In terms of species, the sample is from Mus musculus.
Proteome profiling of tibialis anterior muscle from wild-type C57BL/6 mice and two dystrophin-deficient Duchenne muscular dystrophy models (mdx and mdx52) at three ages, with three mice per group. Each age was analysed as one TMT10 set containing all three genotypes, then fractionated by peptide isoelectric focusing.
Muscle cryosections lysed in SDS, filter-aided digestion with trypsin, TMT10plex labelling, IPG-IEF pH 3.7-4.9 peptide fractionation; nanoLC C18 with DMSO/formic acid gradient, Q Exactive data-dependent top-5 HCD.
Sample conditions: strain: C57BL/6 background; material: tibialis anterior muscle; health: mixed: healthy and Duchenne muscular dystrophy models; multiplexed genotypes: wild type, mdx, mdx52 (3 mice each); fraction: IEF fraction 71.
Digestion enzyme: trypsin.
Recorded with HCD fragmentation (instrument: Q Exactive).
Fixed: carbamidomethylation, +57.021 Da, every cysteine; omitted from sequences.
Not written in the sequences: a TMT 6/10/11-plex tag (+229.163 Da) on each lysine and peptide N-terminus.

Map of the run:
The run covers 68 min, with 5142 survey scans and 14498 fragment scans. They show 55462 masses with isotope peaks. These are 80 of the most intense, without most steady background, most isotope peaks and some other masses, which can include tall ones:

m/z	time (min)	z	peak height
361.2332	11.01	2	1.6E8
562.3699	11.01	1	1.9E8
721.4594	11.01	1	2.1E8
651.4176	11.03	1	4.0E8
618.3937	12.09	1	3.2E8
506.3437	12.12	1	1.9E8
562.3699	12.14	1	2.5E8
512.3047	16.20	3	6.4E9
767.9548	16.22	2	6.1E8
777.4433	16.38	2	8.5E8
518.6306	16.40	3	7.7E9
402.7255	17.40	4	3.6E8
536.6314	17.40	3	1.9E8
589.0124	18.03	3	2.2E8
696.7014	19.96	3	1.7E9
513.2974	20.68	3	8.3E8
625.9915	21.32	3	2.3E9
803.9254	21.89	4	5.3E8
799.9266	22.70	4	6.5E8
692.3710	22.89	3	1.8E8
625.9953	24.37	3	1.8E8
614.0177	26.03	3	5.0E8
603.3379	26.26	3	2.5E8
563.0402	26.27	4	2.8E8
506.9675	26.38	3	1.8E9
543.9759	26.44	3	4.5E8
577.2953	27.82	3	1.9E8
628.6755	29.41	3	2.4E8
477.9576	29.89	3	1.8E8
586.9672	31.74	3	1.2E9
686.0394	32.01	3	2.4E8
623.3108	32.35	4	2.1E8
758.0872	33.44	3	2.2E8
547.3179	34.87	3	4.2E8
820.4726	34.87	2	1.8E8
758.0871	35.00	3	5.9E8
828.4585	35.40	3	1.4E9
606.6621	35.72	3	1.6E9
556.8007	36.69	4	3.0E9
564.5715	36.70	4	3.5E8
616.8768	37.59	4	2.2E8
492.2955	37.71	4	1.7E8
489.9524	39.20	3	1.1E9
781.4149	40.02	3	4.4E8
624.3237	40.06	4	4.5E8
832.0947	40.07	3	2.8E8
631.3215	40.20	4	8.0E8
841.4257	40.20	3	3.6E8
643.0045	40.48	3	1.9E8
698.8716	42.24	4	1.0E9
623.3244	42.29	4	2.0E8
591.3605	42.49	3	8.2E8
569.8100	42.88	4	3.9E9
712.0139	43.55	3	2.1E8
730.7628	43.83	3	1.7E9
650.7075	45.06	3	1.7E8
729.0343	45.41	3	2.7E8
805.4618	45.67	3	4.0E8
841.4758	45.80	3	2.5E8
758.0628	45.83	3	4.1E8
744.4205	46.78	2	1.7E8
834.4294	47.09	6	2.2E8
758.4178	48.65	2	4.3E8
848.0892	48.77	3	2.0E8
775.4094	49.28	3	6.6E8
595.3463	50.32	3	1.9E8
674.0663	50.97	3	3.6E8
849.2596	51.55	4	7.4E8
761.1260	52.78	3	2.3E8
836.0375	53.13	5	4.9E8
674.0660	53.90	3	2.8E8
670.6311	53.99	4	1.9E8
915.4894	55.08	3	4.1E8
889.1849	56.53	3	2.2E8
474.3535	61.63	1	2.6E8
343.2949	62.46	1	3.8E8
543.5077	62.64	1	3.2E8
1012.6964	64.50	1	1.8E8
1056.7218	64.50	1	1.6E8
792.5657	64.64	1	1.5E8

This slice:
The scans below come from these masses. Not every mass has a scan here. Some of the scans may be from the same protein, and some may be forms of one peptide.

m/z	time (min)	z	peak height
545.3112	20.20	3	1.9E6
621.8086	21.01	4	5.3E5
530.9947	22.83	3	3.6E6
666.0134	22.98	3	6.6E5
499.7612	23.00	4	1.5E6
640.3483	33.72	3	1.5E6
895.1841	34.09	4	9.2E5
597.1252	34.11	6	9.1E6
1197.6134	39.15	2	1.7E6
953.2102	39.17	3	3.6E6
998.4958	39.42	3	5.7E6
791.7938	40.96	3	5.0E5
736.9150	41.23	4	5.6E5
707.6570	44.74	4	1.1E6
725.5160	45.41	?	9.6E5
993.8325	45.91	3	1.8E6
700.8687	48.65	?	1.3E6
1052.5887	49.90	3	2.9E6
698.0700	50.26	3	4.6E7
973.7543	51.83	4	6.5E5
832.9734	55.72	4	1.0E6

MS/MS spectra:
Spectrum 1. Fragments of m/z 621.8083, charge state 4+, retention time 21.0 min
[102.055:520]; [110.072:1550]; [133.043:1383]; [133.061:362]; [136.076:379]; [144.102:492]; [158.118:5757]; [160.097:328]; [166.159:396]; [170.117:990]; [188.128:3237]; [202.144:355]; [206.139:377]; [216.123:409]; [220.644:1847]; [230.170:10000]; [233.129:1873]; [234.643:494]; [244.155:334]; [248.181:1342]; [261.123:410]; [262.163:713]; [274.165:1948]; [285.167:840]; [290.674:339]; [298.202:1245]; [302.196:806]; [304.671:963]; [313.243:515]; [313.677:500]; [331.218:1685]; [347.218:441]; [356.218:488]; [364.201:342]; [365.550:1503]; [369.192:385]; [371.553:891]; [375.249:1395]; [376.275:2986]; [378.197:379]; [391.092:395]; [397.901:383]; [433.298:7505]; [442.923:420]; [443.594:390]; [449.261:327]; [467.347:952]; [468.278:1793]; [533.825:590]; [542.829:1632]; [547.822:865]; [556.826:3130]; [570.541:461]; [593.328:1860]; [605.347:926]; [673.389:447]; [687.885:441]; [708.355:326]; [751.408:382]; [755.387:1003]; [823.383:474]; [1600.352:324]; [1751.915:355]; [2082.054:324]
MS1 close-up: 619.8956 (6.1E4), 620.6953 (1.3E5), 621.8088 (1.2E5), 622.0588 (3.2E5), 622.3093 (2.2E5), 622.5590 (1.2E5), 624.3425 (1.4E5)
Proposed peptides:
#1 THTGEKPYECDDCGK (confidence 0.99)
Peak annotations: {"102.06": "imm E", "110.07": "imm H", "133.04": "imm C(cam)", "136.08": "imm Y", "230.17": "intact tag", "234.64": "b2++", "285.17": "b3++", "304.67": "b4-H2O++", "313.68": "b4++", "331.22": "b1", "369.19": "b5-H2O++", "371.55": "b6+++", "376.28": "y1", "378.20": "b5++", "391.09": "internal CDD", "433.30": "y2", "468.28": "b2", "547.82": "b6-H2O++", "556.83": "b6++", "593.33": "y3", "605.35": "b7++", "708.36": "y4", "751.41": "b9++", "755.39": "b5", "823.38": "y5"}

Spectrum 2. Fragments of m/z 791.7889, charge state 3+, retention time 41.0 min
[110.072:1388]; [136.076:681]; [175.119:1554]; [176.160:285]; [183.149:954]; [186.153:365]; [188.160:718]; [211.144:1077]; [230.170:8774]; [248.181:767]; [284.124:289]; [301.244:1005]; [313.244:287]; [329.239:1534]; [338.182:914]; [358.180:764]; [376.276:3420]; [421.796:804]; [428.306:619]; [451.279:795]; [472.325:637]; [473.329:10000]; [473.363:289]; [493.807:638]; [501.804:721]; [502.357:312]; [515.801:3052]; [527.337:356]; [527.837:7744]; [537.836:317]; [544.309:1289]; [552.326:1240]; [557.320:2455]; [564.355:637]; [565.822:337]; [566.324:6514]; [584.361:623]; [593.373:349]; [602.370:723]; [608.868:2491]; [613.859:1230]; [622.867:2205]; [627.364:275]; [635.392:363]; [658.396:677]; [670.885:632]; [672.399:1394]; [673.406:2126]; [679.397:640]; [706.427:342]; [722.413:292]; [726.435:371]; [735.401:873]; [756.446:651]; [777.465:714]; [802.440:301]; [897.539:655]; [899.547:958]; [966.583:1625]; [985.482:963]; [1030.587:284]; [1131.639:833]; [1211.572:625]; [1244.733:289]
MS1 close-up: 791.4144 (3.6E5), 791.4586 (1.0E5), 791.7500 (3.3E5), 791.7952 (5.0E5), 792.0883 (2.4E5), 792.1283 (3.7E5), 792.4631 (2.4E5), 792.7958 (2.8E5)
Proposed peptides:
#1 NKAEETIVPLM(+15.99)AEPK (confidence 0.90)
Peak annotations: {"183.15": "internal PL-CO", "211.14": "internal PL", "230.17": "intact tag", "358.18": "internal PLM(+15.99)", "376.28": "y1", "451.28": "b4++", "473.33": "y2", "515.80": "b5++", "557.32": "b6-H2O++", "566.32": "b6++", "584.36": "y3-H2O", "602.37": "y3", "613.86": "b7-H2O++", "622.87": "b7++", "672.40": "b8++", "673.41": "y4", "756.45": "y5-CH4SO", "777.47": "b10++", "802.44": "y5-H2O", "966.58": "y7-CH4SO", "1030.59": "b5", "1131.64": "b6", "1244.73": "b7"}

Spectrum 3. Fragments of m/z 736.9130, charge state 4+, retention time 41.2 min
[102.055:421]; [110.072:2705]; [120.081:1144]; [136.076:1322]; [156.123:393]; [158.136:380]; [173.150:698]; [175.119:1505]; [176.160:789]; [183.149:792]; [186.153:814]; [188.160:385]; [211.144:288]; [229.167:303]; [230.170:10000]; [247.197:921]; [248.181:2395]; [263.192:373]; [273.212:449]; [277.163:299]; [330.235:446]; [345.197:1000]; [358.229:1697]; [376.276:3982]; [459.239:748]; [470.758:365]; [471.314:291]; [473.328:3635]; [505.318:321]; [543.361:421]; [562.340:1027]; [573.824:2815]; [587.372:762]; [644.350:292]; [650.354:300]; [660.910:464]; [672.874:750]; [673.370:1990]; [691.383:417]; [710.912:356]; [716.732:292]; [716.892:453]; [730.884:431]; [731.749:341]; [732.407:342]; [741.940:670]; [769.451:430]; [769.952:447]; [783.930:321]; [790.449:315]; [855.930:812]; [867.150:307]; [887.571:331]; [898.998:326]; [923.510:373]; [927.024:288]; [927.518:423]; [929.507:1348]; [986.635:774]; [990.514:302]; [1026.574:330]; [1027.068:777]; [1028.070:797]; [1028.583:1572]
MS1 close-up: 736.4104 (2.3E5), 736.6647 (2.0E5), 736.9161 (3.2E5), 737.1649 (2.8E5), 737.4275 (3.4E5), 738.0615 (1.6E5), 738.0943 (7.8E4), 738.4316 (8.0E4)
Proposed peptides: no reliable match

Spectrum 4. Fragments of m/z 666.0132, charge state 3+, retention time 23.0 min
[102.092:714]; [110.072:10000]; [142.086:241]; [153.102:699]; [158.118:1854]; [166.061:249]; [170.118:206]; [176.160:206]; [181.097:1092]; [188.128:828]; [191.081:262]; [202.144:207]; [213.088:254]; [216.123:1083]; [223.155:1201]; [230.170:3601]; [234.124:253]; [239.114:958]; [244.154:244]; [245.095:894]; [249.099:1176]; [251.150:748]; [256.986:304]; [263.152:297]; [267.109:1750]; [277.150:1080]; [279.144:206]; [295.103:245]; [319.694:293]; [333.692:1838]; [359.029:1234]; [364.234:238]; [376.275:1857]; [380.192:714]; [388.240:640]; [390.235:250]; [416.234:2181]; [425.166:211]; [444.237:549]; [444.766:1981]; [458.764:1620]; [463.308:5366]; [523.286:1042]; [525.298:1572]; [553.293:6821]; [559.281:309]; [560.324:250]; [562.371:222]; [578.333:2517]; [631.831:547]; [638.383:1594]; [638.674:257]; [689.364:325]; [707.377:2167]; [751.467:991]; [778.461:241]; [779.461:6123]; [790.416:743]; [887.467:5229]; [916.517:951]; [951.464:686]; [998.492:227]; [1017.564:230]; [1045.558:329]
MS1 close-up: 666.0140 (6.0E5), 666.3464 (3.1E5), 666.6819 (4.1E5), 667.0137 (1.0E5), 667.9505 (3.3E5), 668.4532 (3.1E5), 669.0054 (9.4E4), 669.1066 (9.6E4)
Proposed peptides:
#1 GEHLLHEPM(+15.99)EDSK (confidence 0.99)
Peak annotations: {"110.07": "imm H", "223.16": "y2-H2O++", "230.17": "intact tag", "239.11": "internal EH-CO", "245.10": "internal PM(+15.99)", "249.10": "internal EH-H2O", "251.15": "internal HL", "267.11": "internal EH", "277.15": "b3++", "333.69": "b4++", "364.23": "internal HLL", "376.28": "y1", "380.19": "internal EHL", "388.24": "a2", "390.24": "b5++", "416.23": "b2", "458.76": "b6++", "463.31": "y2", "523.29": "b7++", "525.30": "a3", "553.29": "b3", "560.32": "y3-H2O", "578.33": "y3", "689.36": "y4-H2O", "707.38": "y4", "751.47": "a5", "779.46": "b5", "790.42": "y5-CH4SO", "887.47": "y6-CH4SO", "916.52": "b6", "951.46": "y6", "1017.56": "a7", "1045.56": "b7"}

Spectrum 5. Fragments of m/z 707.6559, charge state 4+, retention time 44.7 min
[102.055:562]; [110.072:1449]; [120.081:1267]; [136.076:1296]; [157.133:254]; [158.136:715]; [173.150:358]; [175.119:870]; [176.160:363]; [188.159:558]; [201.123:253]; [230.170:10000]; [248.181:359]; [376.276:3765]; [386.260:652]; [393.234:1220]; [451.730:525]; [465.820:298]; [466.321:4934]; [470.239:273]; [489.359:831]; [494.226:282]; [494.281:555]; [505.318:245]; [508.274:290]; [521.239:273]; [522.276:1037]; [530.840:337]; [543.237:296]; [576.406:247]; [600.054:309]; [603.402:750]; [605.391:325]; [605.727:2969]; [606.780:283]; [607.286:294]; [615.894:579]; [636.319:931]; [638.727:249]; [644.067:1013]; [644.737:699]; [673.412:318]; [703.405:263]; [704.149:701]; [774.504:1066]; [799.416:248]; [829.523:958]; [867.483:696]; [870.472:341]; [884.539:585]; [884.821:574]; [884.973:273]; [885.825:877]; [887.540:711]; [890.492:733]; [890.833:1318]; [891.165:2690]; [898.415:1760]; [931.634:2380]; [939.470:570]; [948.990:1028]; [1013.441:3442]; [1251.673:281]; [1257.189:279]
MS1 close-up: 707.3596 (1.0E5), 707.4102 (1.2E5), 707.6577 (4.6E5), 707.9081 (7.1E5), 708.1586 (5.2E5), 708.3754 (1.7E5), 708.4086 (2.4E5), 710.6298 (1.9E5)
Proposed peptides:
#1 YENFDDIKNGLEPTKK (confidence 0.99)
Peak annotations: {"102.06": "imm E", "120.08": "imm F", "136.08": "imm Y", "230.17": "intact tag", "376.28": "y1", "393.23": "b1", "466.32": "y4++", "494.28": "a2", "522.28": "b2", "530.84": "y5++", "605.73": "y10+++", "615.89": "y7++", "636.32": "b3", "644.07": "y11+++", "703.41": "precursor-NH3++++", "799.42": "b9++", "898.42": "b5", "931.63": "y4", "948.99": "b12++", "1013.44": "b6"}

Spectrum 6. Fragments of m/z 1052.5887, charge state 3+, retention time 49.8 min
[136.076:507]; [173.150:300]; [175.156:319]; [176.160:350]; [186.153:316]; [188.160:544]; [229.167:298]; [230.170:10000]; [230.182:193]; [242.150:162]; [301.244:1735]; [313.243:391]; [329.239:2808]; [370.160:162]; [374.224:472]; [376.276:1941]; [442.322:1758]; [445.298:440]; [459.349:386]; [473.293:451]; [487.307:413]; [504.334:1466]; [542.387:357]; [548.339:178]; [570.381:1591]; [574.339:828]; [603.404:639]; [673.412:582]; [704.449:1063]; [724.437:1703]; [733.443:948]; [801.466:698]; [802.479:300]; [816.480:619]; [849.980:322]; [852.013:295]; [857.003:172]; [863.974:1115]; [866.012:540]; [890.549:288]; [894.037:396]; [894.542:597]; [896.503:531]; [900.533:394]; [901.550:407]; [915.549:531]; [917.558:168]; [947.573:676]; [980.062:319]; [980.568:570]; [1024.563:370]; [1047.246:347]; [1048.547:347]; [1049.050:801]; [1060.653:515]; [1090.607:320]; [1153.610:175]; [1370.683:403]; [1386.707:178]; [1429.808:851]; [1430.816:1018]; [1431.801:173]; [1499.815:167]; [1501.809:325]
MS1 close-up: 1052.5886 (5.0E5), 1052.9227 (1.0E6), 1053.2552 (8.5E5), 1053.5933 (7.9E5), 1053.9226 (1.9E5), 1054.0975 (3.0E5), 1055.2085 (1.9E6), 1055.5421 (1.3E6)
Proposed peptides:
#1 VLQYYQESEKPE(+14.02)ELGSVTVQK (confidence 0.45)
#2 VLQYYQESEKPEE(+14.02)LGSVTVQK (confidence 0.45)
The peaks do not settle the modification site.
Peak annotations under the best match: {"136.08": "imm Y", "230.17": "intact tag", "242.15": "internal LQ", "301.24": "a1", "329.24": "b1", "370.16": "internal PE(+14.02)E", "376.28": "y1", "442.32": "b2", "487.31": "y2-NH3", "504.33": "y2", "542.39": "a3", "570.38": "b3", "574.34": "internal SEK", "603.40": "y3", "704.45": "y4", "733.44": "b4", "863.97": "b10++", "890.55": "y6", "894.04": "y12++", "894.54": "y12++ M+1", "896.50": "b5", "947.57": "y7", "1024.56": "b6", "1048.55": "b13++", "1049.05": "b13++ M+1", "1060.65": "y8", "1153.61": "b7", "1429.81": "y11", "1430.82": "y11 M+1"}

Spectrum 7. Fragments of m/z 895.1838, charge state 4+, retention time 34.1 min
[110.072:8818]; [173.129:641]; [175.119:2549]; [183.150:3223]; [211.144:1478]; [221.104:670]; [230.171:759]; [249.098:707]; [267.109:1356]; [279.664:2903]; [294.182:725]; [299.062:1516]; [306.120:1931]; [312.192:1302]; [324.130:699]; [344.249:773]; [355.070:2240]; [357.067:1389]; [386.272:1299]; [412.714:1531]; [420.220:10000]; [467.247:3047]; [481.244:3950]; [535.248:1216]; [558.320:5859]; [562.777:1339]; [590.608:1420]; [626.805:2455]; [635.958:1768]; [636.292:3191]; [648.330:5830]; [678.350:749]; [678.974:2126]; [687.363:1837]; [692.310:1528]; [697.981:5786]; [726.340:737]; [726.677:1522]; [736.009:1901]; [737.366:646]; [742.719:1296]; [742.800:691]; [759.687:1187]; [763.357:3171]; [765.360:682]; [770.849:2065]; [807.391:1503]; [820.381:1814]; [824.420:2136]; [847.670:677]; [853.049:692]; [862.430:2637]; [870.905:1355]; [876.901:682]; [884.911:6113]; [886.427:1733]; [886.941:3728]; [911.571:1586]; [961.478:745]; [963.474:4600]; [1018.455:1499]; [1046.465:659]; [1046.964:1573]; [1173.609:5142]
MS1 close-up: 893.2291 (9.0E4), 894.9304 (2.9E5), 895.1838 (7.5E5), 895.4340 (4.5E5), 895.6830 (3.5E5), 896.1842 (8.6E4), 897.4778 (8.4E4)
Proposed peptides:
#1 RGDEHHYQCQVEHEGLAQPLTVDLDSSAR with an M+1 precursor (confidence 0.99)
Peak annotations: {"110.07": "imm H", "175.12": "y1", "183.15": "internal PL-CO", "211.14": "internal PL", "230.17": "intact tag", "249.10": "internal EH-H2O", "267.11": "internal EH", "279.66": "b3++", "294.18": "internal PLT-H2O", "306.12": "internal HEG-H2O", "312.19": "internal PLT", "324.13": "internal HEG", "386.27": "b1", "412.71": "b5++", "420.22": "y4", "481.24": "b6++", "535.25": "y5", "558.32": "b3", "562.78": "b7++", "626.81": "b8++", "635.96": "b13+++", "636.29": "b13+++ M+1", "648.33": "y6", "678.35": "y13-NH3++", "678.97": "b14+++", "687.36": "b4", "697.98": "b15+++", "763.36": "y7", "770.85": "b10++", "807.39": "b5-NH3", "820.38": "b11++", "824.42": "b5", "862.43": "y8", "884.91": "b12++", "961.48": "b6", "963.47": "y9", "1046.47": "b15++", "1046.96": "b15++ M+1", "1173.61": "y11"}

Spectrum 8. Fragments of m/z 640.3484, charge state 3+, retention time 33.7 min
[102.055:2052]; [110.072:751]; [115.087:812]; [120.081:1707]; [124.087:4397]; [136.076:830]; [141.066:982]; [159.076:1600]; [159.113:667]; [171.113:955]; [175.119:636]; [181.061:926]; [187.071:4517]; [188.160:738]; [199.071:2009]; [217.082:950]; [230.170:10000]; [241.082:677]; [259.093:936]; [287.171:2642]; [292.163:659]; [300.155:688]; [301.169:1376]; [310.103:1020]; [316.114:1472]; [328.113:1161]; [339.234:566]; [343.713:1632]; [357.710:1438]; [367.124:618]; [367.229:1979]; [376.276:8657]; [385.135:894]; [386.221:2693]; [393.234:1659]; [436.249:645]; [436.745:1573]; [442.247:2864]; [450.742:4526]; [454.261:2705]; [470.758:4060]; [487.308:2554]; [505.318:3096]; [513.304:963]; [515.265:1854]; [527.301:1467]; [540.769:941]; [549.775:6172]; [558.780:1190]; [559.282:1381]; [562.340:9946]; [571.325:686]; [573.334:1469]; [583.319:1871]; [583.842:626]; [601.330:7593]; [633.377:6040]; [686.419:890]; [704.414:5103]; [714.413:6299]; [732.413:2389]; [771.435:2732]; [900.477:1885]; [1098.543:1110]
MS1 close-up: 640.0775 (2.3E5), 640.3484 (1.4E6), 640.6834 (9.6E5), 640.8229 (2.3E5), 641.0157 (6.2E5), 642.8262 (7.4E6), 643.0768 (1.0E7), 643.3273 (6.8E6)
Proposed peptides:
#1 HSFIGEESVAAGEK (confidence 0.99)
Peak annotations: {"102.06": "imm E", "110.07": "imm H", "120.08": "imm F", "159.08": "internal GE-CO", "171.11": "internal IG", "187.07": "internal GE", "199.07": "internal ES-H2O", "217.08": "internal ES", "230.17": "intact tag", "241.08": "internal EE-H2O", "259.09": "internal EE", "292.16": "b3-H2O++", "300.16": "internal IGE", "301.17": "b3++", "316.11": "internal GEE", "339.23": "a1", "357.71": "b4++", "367.23": "b1", "376.28": "y1", "386.22": "b5++", "436.25": "b2-H2O", "450.74": "b6++", "454.26": "b2", "487.31": "y2-H2O", "505.32": "y2", "515.27": "b7++", "549.78": "b8-H2O++", "558.78": "b8++", "559.28": "b8++ M+1", "562.34": "y3", "573.33": "a3", "583.32": "b3-H2O", "601.33": "b3", "633.38": "y4", "686.42": "a4", "704.41": "y5", "714.41": "b4", "771.44": "b5", "900.48": "b6", "1098.54": "b8-H2O"}

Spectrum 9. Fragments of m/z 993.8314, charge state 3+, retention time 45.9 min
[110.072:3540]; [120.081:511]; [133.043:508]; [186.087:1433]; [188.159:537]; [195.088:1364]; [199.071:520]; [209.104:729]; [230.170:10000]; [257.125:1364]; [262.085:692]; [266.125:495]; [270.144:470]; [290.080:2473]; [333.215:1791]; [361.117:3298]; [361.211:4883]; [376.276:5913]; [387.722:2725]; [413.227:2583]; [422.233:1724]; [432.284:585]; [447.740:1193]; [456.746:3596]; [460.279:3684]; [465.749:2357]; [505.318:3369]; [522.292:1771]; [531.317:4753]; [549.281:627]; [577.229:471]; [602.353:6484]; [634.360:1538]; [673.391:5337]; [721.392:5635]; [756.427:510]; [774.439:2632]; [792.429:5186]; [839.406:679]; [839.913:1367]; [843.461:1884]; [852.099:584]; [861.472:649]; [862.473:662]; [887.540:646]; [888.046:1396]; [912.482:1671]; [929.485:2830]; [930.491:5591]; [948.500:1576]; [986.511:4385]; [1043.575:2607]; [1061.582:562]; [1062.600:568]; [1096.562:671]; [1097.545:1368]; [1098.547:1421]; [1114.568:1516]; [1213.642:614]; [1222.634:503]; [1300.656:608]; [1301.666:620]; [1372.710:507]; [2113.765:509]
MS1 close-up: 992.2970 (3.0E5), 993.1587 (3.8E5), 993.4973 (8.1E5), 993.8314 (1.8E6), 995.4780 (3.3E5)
Proposed peptides:
#1 MVAAATSSLCEAANASVQGHASEEK with an M+2 precursor (confidence 0.95)
Peak annotations: {"110.07": "imm H", "133.04": "imm C(cam)", "186.09": "internal AN", "195.09": "internal GH", "209.10": "internal HA", "230.17": "intact tag", "257.13": "internal AAN", "262.09": "internal CE-CO", "266.13": "internal GHA", "290.08": "internal CE", "333.22": "a1", "361.12": "internal CEA", "361.21": "b1", "376.28": "y1", "432.28": "a2", "460.28": "b2", "505.32": "y2", "531.32": "b3", "549.28": "y8-NH3++", "602.35": "b4", "634.36": "y3", "673.39": "b5", "721.39": "y4", "756.43": "b6-H2O", "774.44": "b6", "792.43": "y5", "843.46": "b7-H2O", "861.47": "b7", "862.47": "b7 M+1", "929.49": "y6", "930.49": "b8-H2O", "948.50": "b8", "986.51": "y7", "1043.58": "b9-H2O", "1061.58": "b9", "1096.56": "y8-H2O", "1097.55": "y8-NH3", "1098.55": "y8-NH3 M+1", "1114.57": "y8", "1213.64": "y9"}

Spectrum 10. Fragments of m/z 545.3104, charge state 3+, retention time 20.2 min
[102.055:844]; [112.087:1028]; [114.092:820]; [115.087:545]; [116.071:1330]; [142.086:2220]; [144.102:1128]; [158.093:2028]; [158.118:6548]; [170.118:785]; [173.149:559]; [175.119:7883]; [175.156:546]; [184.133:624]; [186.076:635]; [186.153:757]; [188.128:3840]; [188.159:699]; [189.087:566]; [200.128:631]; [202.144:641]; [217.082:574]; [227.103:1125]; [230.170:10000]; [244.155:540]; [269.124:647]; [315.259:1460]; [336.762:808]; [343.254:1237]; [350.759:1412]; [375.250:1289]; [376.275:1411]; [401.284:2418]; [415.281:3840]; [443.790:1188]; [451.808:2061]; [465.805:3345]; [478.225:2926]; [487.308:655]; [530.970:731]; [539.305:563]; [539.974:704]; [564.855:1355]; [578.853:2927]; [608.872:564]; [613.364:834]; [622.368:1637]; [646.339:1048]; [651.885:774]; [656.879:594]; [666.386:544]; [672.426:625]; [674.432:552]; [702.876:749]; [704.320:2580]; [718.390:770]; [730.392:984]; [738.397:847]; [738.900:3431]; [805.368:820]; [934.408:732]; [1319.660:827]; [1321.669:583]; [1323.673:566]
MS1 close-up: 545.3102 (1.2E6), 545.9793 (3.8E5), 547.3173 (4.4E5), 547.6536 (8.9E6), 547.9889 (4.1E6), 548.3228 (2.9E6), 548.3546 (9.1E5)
Proposed peptides:
#1 IKETPESSER (confidence 0.99)
Peak annotations: {"102.06": "imm E", "112.09": "imm R-NH3", "158.09": "y1-NH3", "175.12": "y1", "230.17": "intact tag", "315.26": "a1", "343.25": "b1", "350.76": "b2++", "415.28": "b3++", "465.81": "b4++", "478.23": "y4", "539.31": "precursor-H2O+++", "578.85": "b6++", "613.36": "b7-H2O++", "622.37": "b7++", "646.34": "y9++", "656.88": "b8-H2O++", "704.32": "y6", "805.37": "y7", "934.41": "y8"}

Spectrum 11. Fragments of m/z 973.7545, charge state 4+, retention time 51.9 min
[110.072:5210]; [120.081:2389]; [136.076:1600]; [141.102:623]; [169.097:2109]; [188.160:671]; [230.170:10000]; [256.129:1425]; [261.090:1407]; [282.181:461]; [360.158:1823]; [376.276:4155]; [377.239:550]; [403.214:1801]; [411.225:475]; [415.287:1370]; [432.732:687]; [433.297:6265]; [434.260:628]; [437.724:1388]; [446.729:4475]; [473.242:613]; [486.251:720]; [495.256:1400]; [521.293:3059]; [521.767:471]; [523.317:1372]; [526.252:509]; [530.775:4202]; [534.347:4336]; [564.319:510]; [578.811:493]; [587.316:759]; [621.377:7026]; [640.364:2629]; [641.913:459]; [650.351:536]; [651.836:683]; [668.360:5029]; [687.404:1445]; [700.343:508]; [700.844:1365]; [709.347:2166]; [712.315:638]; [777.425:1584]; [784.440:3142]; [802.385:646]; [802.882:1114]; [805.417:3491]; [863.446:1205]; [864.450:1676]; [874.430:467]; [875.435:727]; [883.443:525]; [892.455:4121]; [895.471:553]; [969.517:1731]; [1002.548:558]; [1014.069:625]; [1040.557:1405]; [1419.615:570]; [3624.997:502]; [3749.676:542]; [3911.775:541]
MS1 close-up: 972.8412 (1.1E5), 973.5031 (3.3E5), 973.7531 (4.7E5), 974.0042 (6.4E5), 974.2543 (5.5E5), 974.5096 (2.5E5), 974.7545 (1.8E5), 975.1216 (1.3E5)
Proposed peptides: not identified

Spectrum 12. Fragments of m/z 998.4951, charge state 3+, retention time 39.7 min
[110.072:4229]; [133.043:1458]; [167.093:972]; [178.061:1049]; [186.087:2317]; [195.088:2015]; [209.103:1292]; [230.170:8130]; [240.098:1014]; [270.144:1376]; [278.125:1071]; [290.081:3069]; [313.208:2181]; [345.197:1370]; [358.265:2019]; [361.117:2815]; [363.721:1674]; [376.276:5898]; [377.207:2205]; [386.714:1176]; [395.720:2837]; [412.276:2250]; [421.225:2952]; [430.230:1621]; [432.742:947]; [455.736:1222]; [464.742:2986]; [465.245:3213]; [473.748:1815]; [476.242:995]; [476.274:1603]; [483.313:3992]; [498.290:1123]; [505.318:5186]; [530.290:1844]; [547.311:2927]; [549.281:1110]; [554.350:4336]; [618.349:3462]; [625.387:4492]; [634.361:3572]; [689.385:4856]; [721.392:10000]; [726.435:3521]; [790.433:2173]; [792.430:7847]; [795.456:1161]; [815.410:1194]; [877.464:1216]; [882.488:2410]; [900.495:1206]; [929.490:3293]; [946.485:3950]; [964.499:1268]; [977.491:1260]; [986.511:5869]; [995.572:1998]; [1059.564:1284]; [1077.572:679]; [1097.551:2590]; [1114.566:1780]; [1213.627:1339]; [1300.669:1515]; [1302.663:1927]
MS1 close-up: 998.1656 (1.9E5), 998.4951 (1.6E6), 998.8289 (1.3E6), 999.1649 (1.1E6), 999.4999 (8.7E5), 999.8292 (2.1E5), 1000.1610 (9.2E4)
Proposed peptides:
#1 M(+15.99)VAAATSSLCEAANASVQGHASEEK (confidence 0.99)
Peak annotations: {"110.07": "imm H", "133.04": "imm C(cam)", "167.09": "internal GH-CO", "186.09": "internal AN", "195.09": "internal GH", "209.10": "internal HA", "230.17": "intact tag", "290.08": "internal CE", "358.27": "y1-H2O", "361.12": "internal CEA", "376.28": "y1", "377.21": "b1", "412.28": "b2-CH4SO", "465.25": "y6++", "476.27": "b2", "483.31": "b3-CH4SO", "505.32": "y2", "547.31": "b3", "549.28": "y8-NH3++", "554.35": "b4-CH4SO", "618.35": "b4", "625.39": "b5-CH4SO", "634.36": "y3", "689.39": "b5", "721.39": "y4", "726.44": "b6-CH4SO", "790.43": "b6", "792.43": "y5", "877.46": "b7", "900.50": "b8-CH4SO", "929.49": "y6", "946.49": "b8-H2O", "964.50": "b8", "986.51": "y7", "1059.56": "b9-H2O", "1077.57": "b9", "1097.55": "y8-NH3", "1114.57": "y8", "1213.63": "y9", "1300.67": "y10", "1302.66": "b11-CH4SO"}

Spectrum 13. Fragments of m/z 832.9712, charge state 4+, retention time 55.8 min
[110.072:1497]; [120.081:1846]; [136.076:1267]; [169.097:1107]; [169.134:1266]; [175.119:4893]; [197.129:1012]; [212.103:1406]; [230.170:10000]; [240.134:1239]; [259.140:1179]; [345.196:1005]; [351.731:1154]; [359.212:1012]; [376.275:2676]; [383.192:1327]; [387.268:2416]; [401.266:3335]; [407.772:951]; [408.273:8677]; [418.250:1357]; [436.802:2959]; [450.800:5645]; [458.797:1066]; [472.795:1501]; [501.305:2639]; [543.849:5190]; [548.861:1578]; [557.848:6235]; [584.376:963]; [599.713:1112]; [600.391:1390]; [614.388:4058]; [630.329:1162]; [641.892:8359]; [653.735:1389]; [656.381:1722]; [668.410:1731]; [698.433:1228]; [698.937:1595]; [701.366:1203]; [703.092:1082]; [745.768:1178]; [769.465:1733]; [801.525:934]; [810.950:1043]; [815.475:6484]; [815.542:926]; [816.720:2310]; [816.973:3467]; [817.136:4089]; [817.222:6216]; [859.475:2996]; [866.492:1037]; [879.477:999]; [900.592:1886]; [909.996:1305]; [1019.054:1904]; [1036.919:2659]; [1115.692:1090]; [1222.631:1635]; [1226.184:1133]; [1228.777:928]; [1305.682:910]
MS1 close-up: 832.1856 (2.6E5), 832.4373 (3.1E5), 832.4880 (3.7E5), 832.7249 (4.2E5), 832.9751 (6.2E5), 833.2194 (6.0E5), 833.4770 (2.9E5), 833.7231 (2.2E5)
Proposed peptides:
#1 LKDEGLLPNKYFEVDFPM(+15.99)IVTR with an M+1 precursor (confidence 0.80)
#2 LKDEGLLPNKYFEVDFP(+15.99)MIVTR with an M+1 precursor (confidence 0.05)
#3 LKDEGLLPN(+0.98)KYFEVDFPM(+15.99)IVTR (confidence 0.05)
Peak annotations under the best match: {"120.08": "imm F", "136.08": "imm Y", "175.12": "y1", "230.17": "intact tag", "259.14": "y2-NH3", "408.27": "b3++", "472.80": "b4++", "501.31": "b5++", "557.85": "b6++", "614.39": "b7++", "653.74": "b11+++", "668.41": "y6-CH4SO", "745.77": "b13+++", "815.48": "y7-CH4SO", "815.54": "b3", "816.72": "precursor-CH4SO++++", "816.97": "precursor-CH4SO++++ M+1", "817.14": "b15+++", "817.22": "precursor-CH4SO++++ M+2", "879.48": "y7", "1305.68": "y20-H2O++"}

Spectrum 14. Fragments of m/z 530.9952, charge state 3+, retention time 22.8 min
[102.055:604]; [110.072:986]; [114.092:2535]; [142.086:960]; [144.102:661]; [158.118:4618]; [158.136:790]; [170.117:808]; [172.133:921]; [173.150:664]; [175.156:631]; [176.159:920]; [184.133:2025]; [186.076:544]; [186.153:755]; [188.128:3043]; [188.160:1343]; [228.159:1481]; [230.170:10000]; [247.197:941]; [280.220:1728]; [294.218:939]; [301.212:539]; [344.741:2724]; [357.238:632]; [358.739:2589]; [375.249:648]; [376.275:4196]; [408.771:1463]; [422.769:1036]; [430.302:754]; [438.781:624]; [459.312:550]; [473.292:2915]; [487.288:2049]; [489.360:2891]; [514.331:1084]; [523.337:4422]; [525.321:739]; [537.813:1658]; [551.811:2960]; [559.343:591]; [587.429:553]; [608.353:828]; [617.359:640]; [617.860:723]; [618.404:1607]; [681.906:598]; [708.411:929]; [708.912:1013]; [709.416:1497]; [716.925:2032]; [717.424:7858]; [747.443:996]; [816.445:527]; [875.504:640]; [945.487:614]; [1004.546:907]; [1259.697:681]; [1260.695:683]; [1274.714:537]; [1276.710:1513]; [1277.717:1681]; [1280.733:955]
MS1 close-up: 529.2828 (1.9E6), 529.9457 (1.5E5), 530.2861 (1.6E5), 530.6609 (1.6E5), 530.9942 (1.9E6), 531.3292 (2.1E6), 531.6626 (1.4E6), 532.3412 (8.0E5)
Proposed peptides:
#1 KEQEELK (confidence 0.99)
Peak annotations: {"102.06": "imm E", "230.17": "intact tag", "294.22": "b1++", "358.74": "b2++", "376.28": "y1", "422.77": "b3++", "487.29": "b4++", "489.36": "y2", "525.32": "precursor-NH3+++", "551.81": "b5++", "587.43": "b1", "608.35": "b6++", "618.40": "y3", "747.44": "y4", "875.50": "y5", "1004.55": "y6"}

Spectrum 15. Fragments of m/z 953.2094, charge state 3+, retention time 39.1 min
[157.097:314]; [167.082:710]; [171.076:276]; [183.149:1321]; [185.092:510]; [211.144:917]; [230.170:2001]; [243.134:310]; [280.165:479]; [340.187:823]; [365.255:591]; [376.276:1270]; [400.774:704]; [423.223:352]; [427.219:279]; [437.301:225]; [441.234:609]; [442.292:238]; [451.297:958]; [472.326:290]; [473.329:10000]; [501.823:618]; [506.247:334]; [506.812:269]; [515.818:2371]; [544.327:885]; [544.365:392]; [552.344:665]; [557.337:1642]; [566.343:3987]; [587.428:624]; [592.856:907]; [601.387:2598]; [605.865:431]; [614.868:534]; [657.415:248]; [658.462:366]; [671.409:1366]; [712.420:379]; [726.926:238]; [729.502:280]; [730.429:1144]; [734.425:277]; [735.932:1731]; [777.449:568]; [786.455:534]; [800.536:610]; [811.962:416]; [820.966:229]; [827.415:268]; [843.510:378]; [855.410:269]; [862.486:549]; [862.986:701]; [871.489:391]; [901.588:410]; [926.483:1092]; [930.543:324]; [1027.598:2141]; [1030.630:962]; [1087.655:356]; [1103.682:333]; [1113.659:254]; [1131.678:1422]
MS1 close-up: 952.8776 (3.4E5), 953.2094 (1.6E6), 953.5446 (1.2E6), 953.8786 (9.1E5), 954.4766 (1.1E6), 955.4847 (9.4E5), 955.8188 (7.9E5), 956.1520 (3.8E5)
Proposed peptides:
#1 KAAATETPIETSTAPSLEGAPK (confidence 0.99)
Peak annotations: {"157.10": "internal PS-CO", "167.08": "internal PS-H2O", "183.15": "internal PI-CO", "185.09": "internal PS", "211.14": "internal PI", "230.17": "intact tag", "243.13": "internal IE", "340.19": "internal PIE", "365.26": "b3++", "376.28": "y1", "400.77": "b4++", "427.22": "internal PSLE", "441.23": "internal ETPI", "442.29": "b5-H2O++", "451.30": "b5++", "473.33": "y2", "506.81": "b6-H2O++", "515.82": "b6++", "544.37": "y3", "557.34": "b7-H2O++", "566.34": "b7++", "587.43": "b1", "601.39": "y4", "605.87": "b8-H2O++", "614.87": "b8++", "658.46": "b2", "671.41": "b9++", "712.42": "y5-H2O", "726.93": "b10-H2O++", "729.50": "b3", "730.43": "y5", "735.93": "b10++", "777.45": "b11-H2O++", "786.46": "b11++", "800.54": "b4", "820.97": "b12-H2O++", "843.51": "y6", "871.49": "b13-H2O++", "901.59": "b5", "930.54": "y7", "1027.60": "y8", "1030.63": "b6", "1103.68": "a7", "1113.66": "b7-H2O", "1131.68": "b7"}

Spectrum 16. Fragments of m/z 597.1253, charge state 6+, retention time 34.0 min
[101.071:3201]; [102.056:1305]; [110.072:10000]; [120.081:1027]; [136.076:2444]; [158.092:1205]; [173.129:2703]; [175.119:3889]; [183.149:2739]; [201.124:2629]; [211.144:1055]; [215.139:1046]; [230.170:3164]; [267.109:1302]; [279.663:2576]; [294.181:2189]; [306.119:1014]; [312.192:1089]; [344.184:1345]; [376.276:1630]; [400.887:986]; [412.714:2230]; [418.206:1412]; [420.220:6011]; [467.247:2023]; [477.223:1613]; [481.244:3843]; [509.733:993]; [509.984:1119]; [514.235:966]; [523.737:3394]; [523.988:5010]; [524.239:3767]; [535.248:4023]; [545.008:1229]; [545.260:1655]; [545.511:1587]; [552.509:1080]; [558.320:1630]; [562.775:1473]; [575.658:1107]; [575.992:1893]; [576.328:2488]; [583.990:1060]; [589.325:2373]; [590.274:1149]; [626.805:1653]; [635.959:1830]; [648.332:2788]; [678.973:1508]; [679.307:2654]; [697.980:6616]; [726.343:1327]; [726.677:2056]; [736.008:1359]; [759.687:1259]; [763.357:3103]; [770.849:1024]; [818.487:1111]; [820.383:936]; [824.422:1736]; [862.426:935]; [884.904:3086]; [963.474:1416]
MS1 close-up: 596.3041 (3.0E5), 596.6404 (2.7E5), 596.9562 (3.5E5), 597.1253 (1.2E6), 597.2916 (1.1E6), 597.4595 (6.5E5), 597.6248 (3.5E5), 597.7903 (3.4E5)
Proposed peptides:
#1 RGDEHHYQCQVEHEGLAQPLTVDLDSSAR with an M+1 precursor (confidence 0.99)
Peak annotations: {"101.07": "imm Q", "102.06": "imm E", "110.07": "imm H", "136.08": "imm Y", "158.09": "y1-NH3", "173.13": "internal TV-CO", "175.12": "y1", "183.15": "internal PL-CO", "201.12": "internal TV", "211.14": "internal PL", "215.14": "internal LT", "230.17": "intact tag", "267.11": "internal EH", "279.66": "b3++", "294.18": "internal PLT-H2O", "312.19": "internal PLT", "344.18": "b4++", "412.71": "b5++", "418.21": "b8+++", "420.22": "y4", "481.24": "b6++", "514.24": "b10+++", "535.25": "y5", "558.32": "b3", "562.78": "b7++", "590.27": "b12+++", "626.81": "b8++", "635.96": "b13+++", "648.33": "y6", "678.97": "b14+++", "679.31": "b14+++ M+1", "697.98": "b15+++", "763.36": "y7", "770.85": "b10++", "820.38": "b11++", "824.42": "b5", "862.43": "y8", "884.90": "b12++", "963.47": "y9"}

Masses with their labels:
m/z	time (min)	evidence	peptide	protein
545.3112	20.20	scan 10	IKETPESSER	Ahctf1
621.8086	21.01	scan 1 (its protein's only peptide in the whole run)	THTGEKPYECDDCGK	Zkscan3 (rests on one peptide)
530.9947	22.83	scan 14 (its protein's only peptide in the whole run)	KEQEELK	U2surp (rests on one peptide)
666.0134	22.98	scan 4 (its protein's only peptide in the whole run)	GEHLLHEPM(+15.99)EDSK	Utrn (rests on one peptide)
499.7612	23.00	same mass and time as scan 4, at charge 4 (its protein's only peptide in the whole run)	GEHLLHEPM(+15.99)EDSK	Utrn (rests on one peptide)
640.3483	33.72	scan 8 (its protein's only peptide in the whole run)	HSFIGEESVAAGEK	Impa1 (rests on one peptide)
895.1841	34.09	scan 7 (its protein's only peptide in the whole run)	RGDEHHYQCQVEHEGLAQPLTVDLDSSAR with an M+1 precursor	Fcgrt (rests on one peptide)
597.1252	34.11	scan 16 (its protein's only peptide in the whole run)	RGDEHHYQCQVEHEGLAQPLTVDLDSSAR with an M+1 precursor	Fcgrt (rests on one peptide)
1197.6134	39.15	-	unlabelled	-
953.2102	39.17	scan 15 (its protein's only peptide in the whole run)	KAAATETPIETSTAPSLEGAPK	Naca (rests on one peptide)
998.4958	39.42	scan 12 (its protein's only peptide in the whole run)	M(+15.99)VAAATSSLCEAANASVQGHASEEK	Tln2 (rests on one peptide)
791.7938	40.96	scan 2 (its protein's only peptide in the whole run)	NKAEETIVPLM(+15.99)AEPK	Cep350 (rests on one peptide)
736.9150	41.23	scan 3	unlabelled	-
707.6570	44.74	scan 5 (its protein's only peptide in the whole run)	YENFDDIKNGLEPTKK	Pik3c3 (rests on one peptide)
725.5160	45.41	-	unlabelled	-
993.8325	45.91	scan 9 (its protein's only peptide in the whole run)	MVAAATSSLCEAANASVQGHASEEK with an M+2 precursor	Tln2 (rests on one peptide)
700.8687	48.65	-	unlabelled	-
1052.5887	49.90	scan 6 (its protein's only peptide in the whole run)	VLQYYQESEKPE(+14.02)ELGSVTVQK (site uncertain)	Mtch2 (rests on one peptide)
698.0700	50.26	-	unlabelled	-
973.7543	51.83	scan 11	unlabelled	-
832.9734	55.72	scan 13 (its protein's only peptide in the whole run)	LKDEGLLPNKYFEVDFPM(+15.99)IVTR with an M+1 precursor (modification uncertain)	Lcmt1 (rests on one peptide)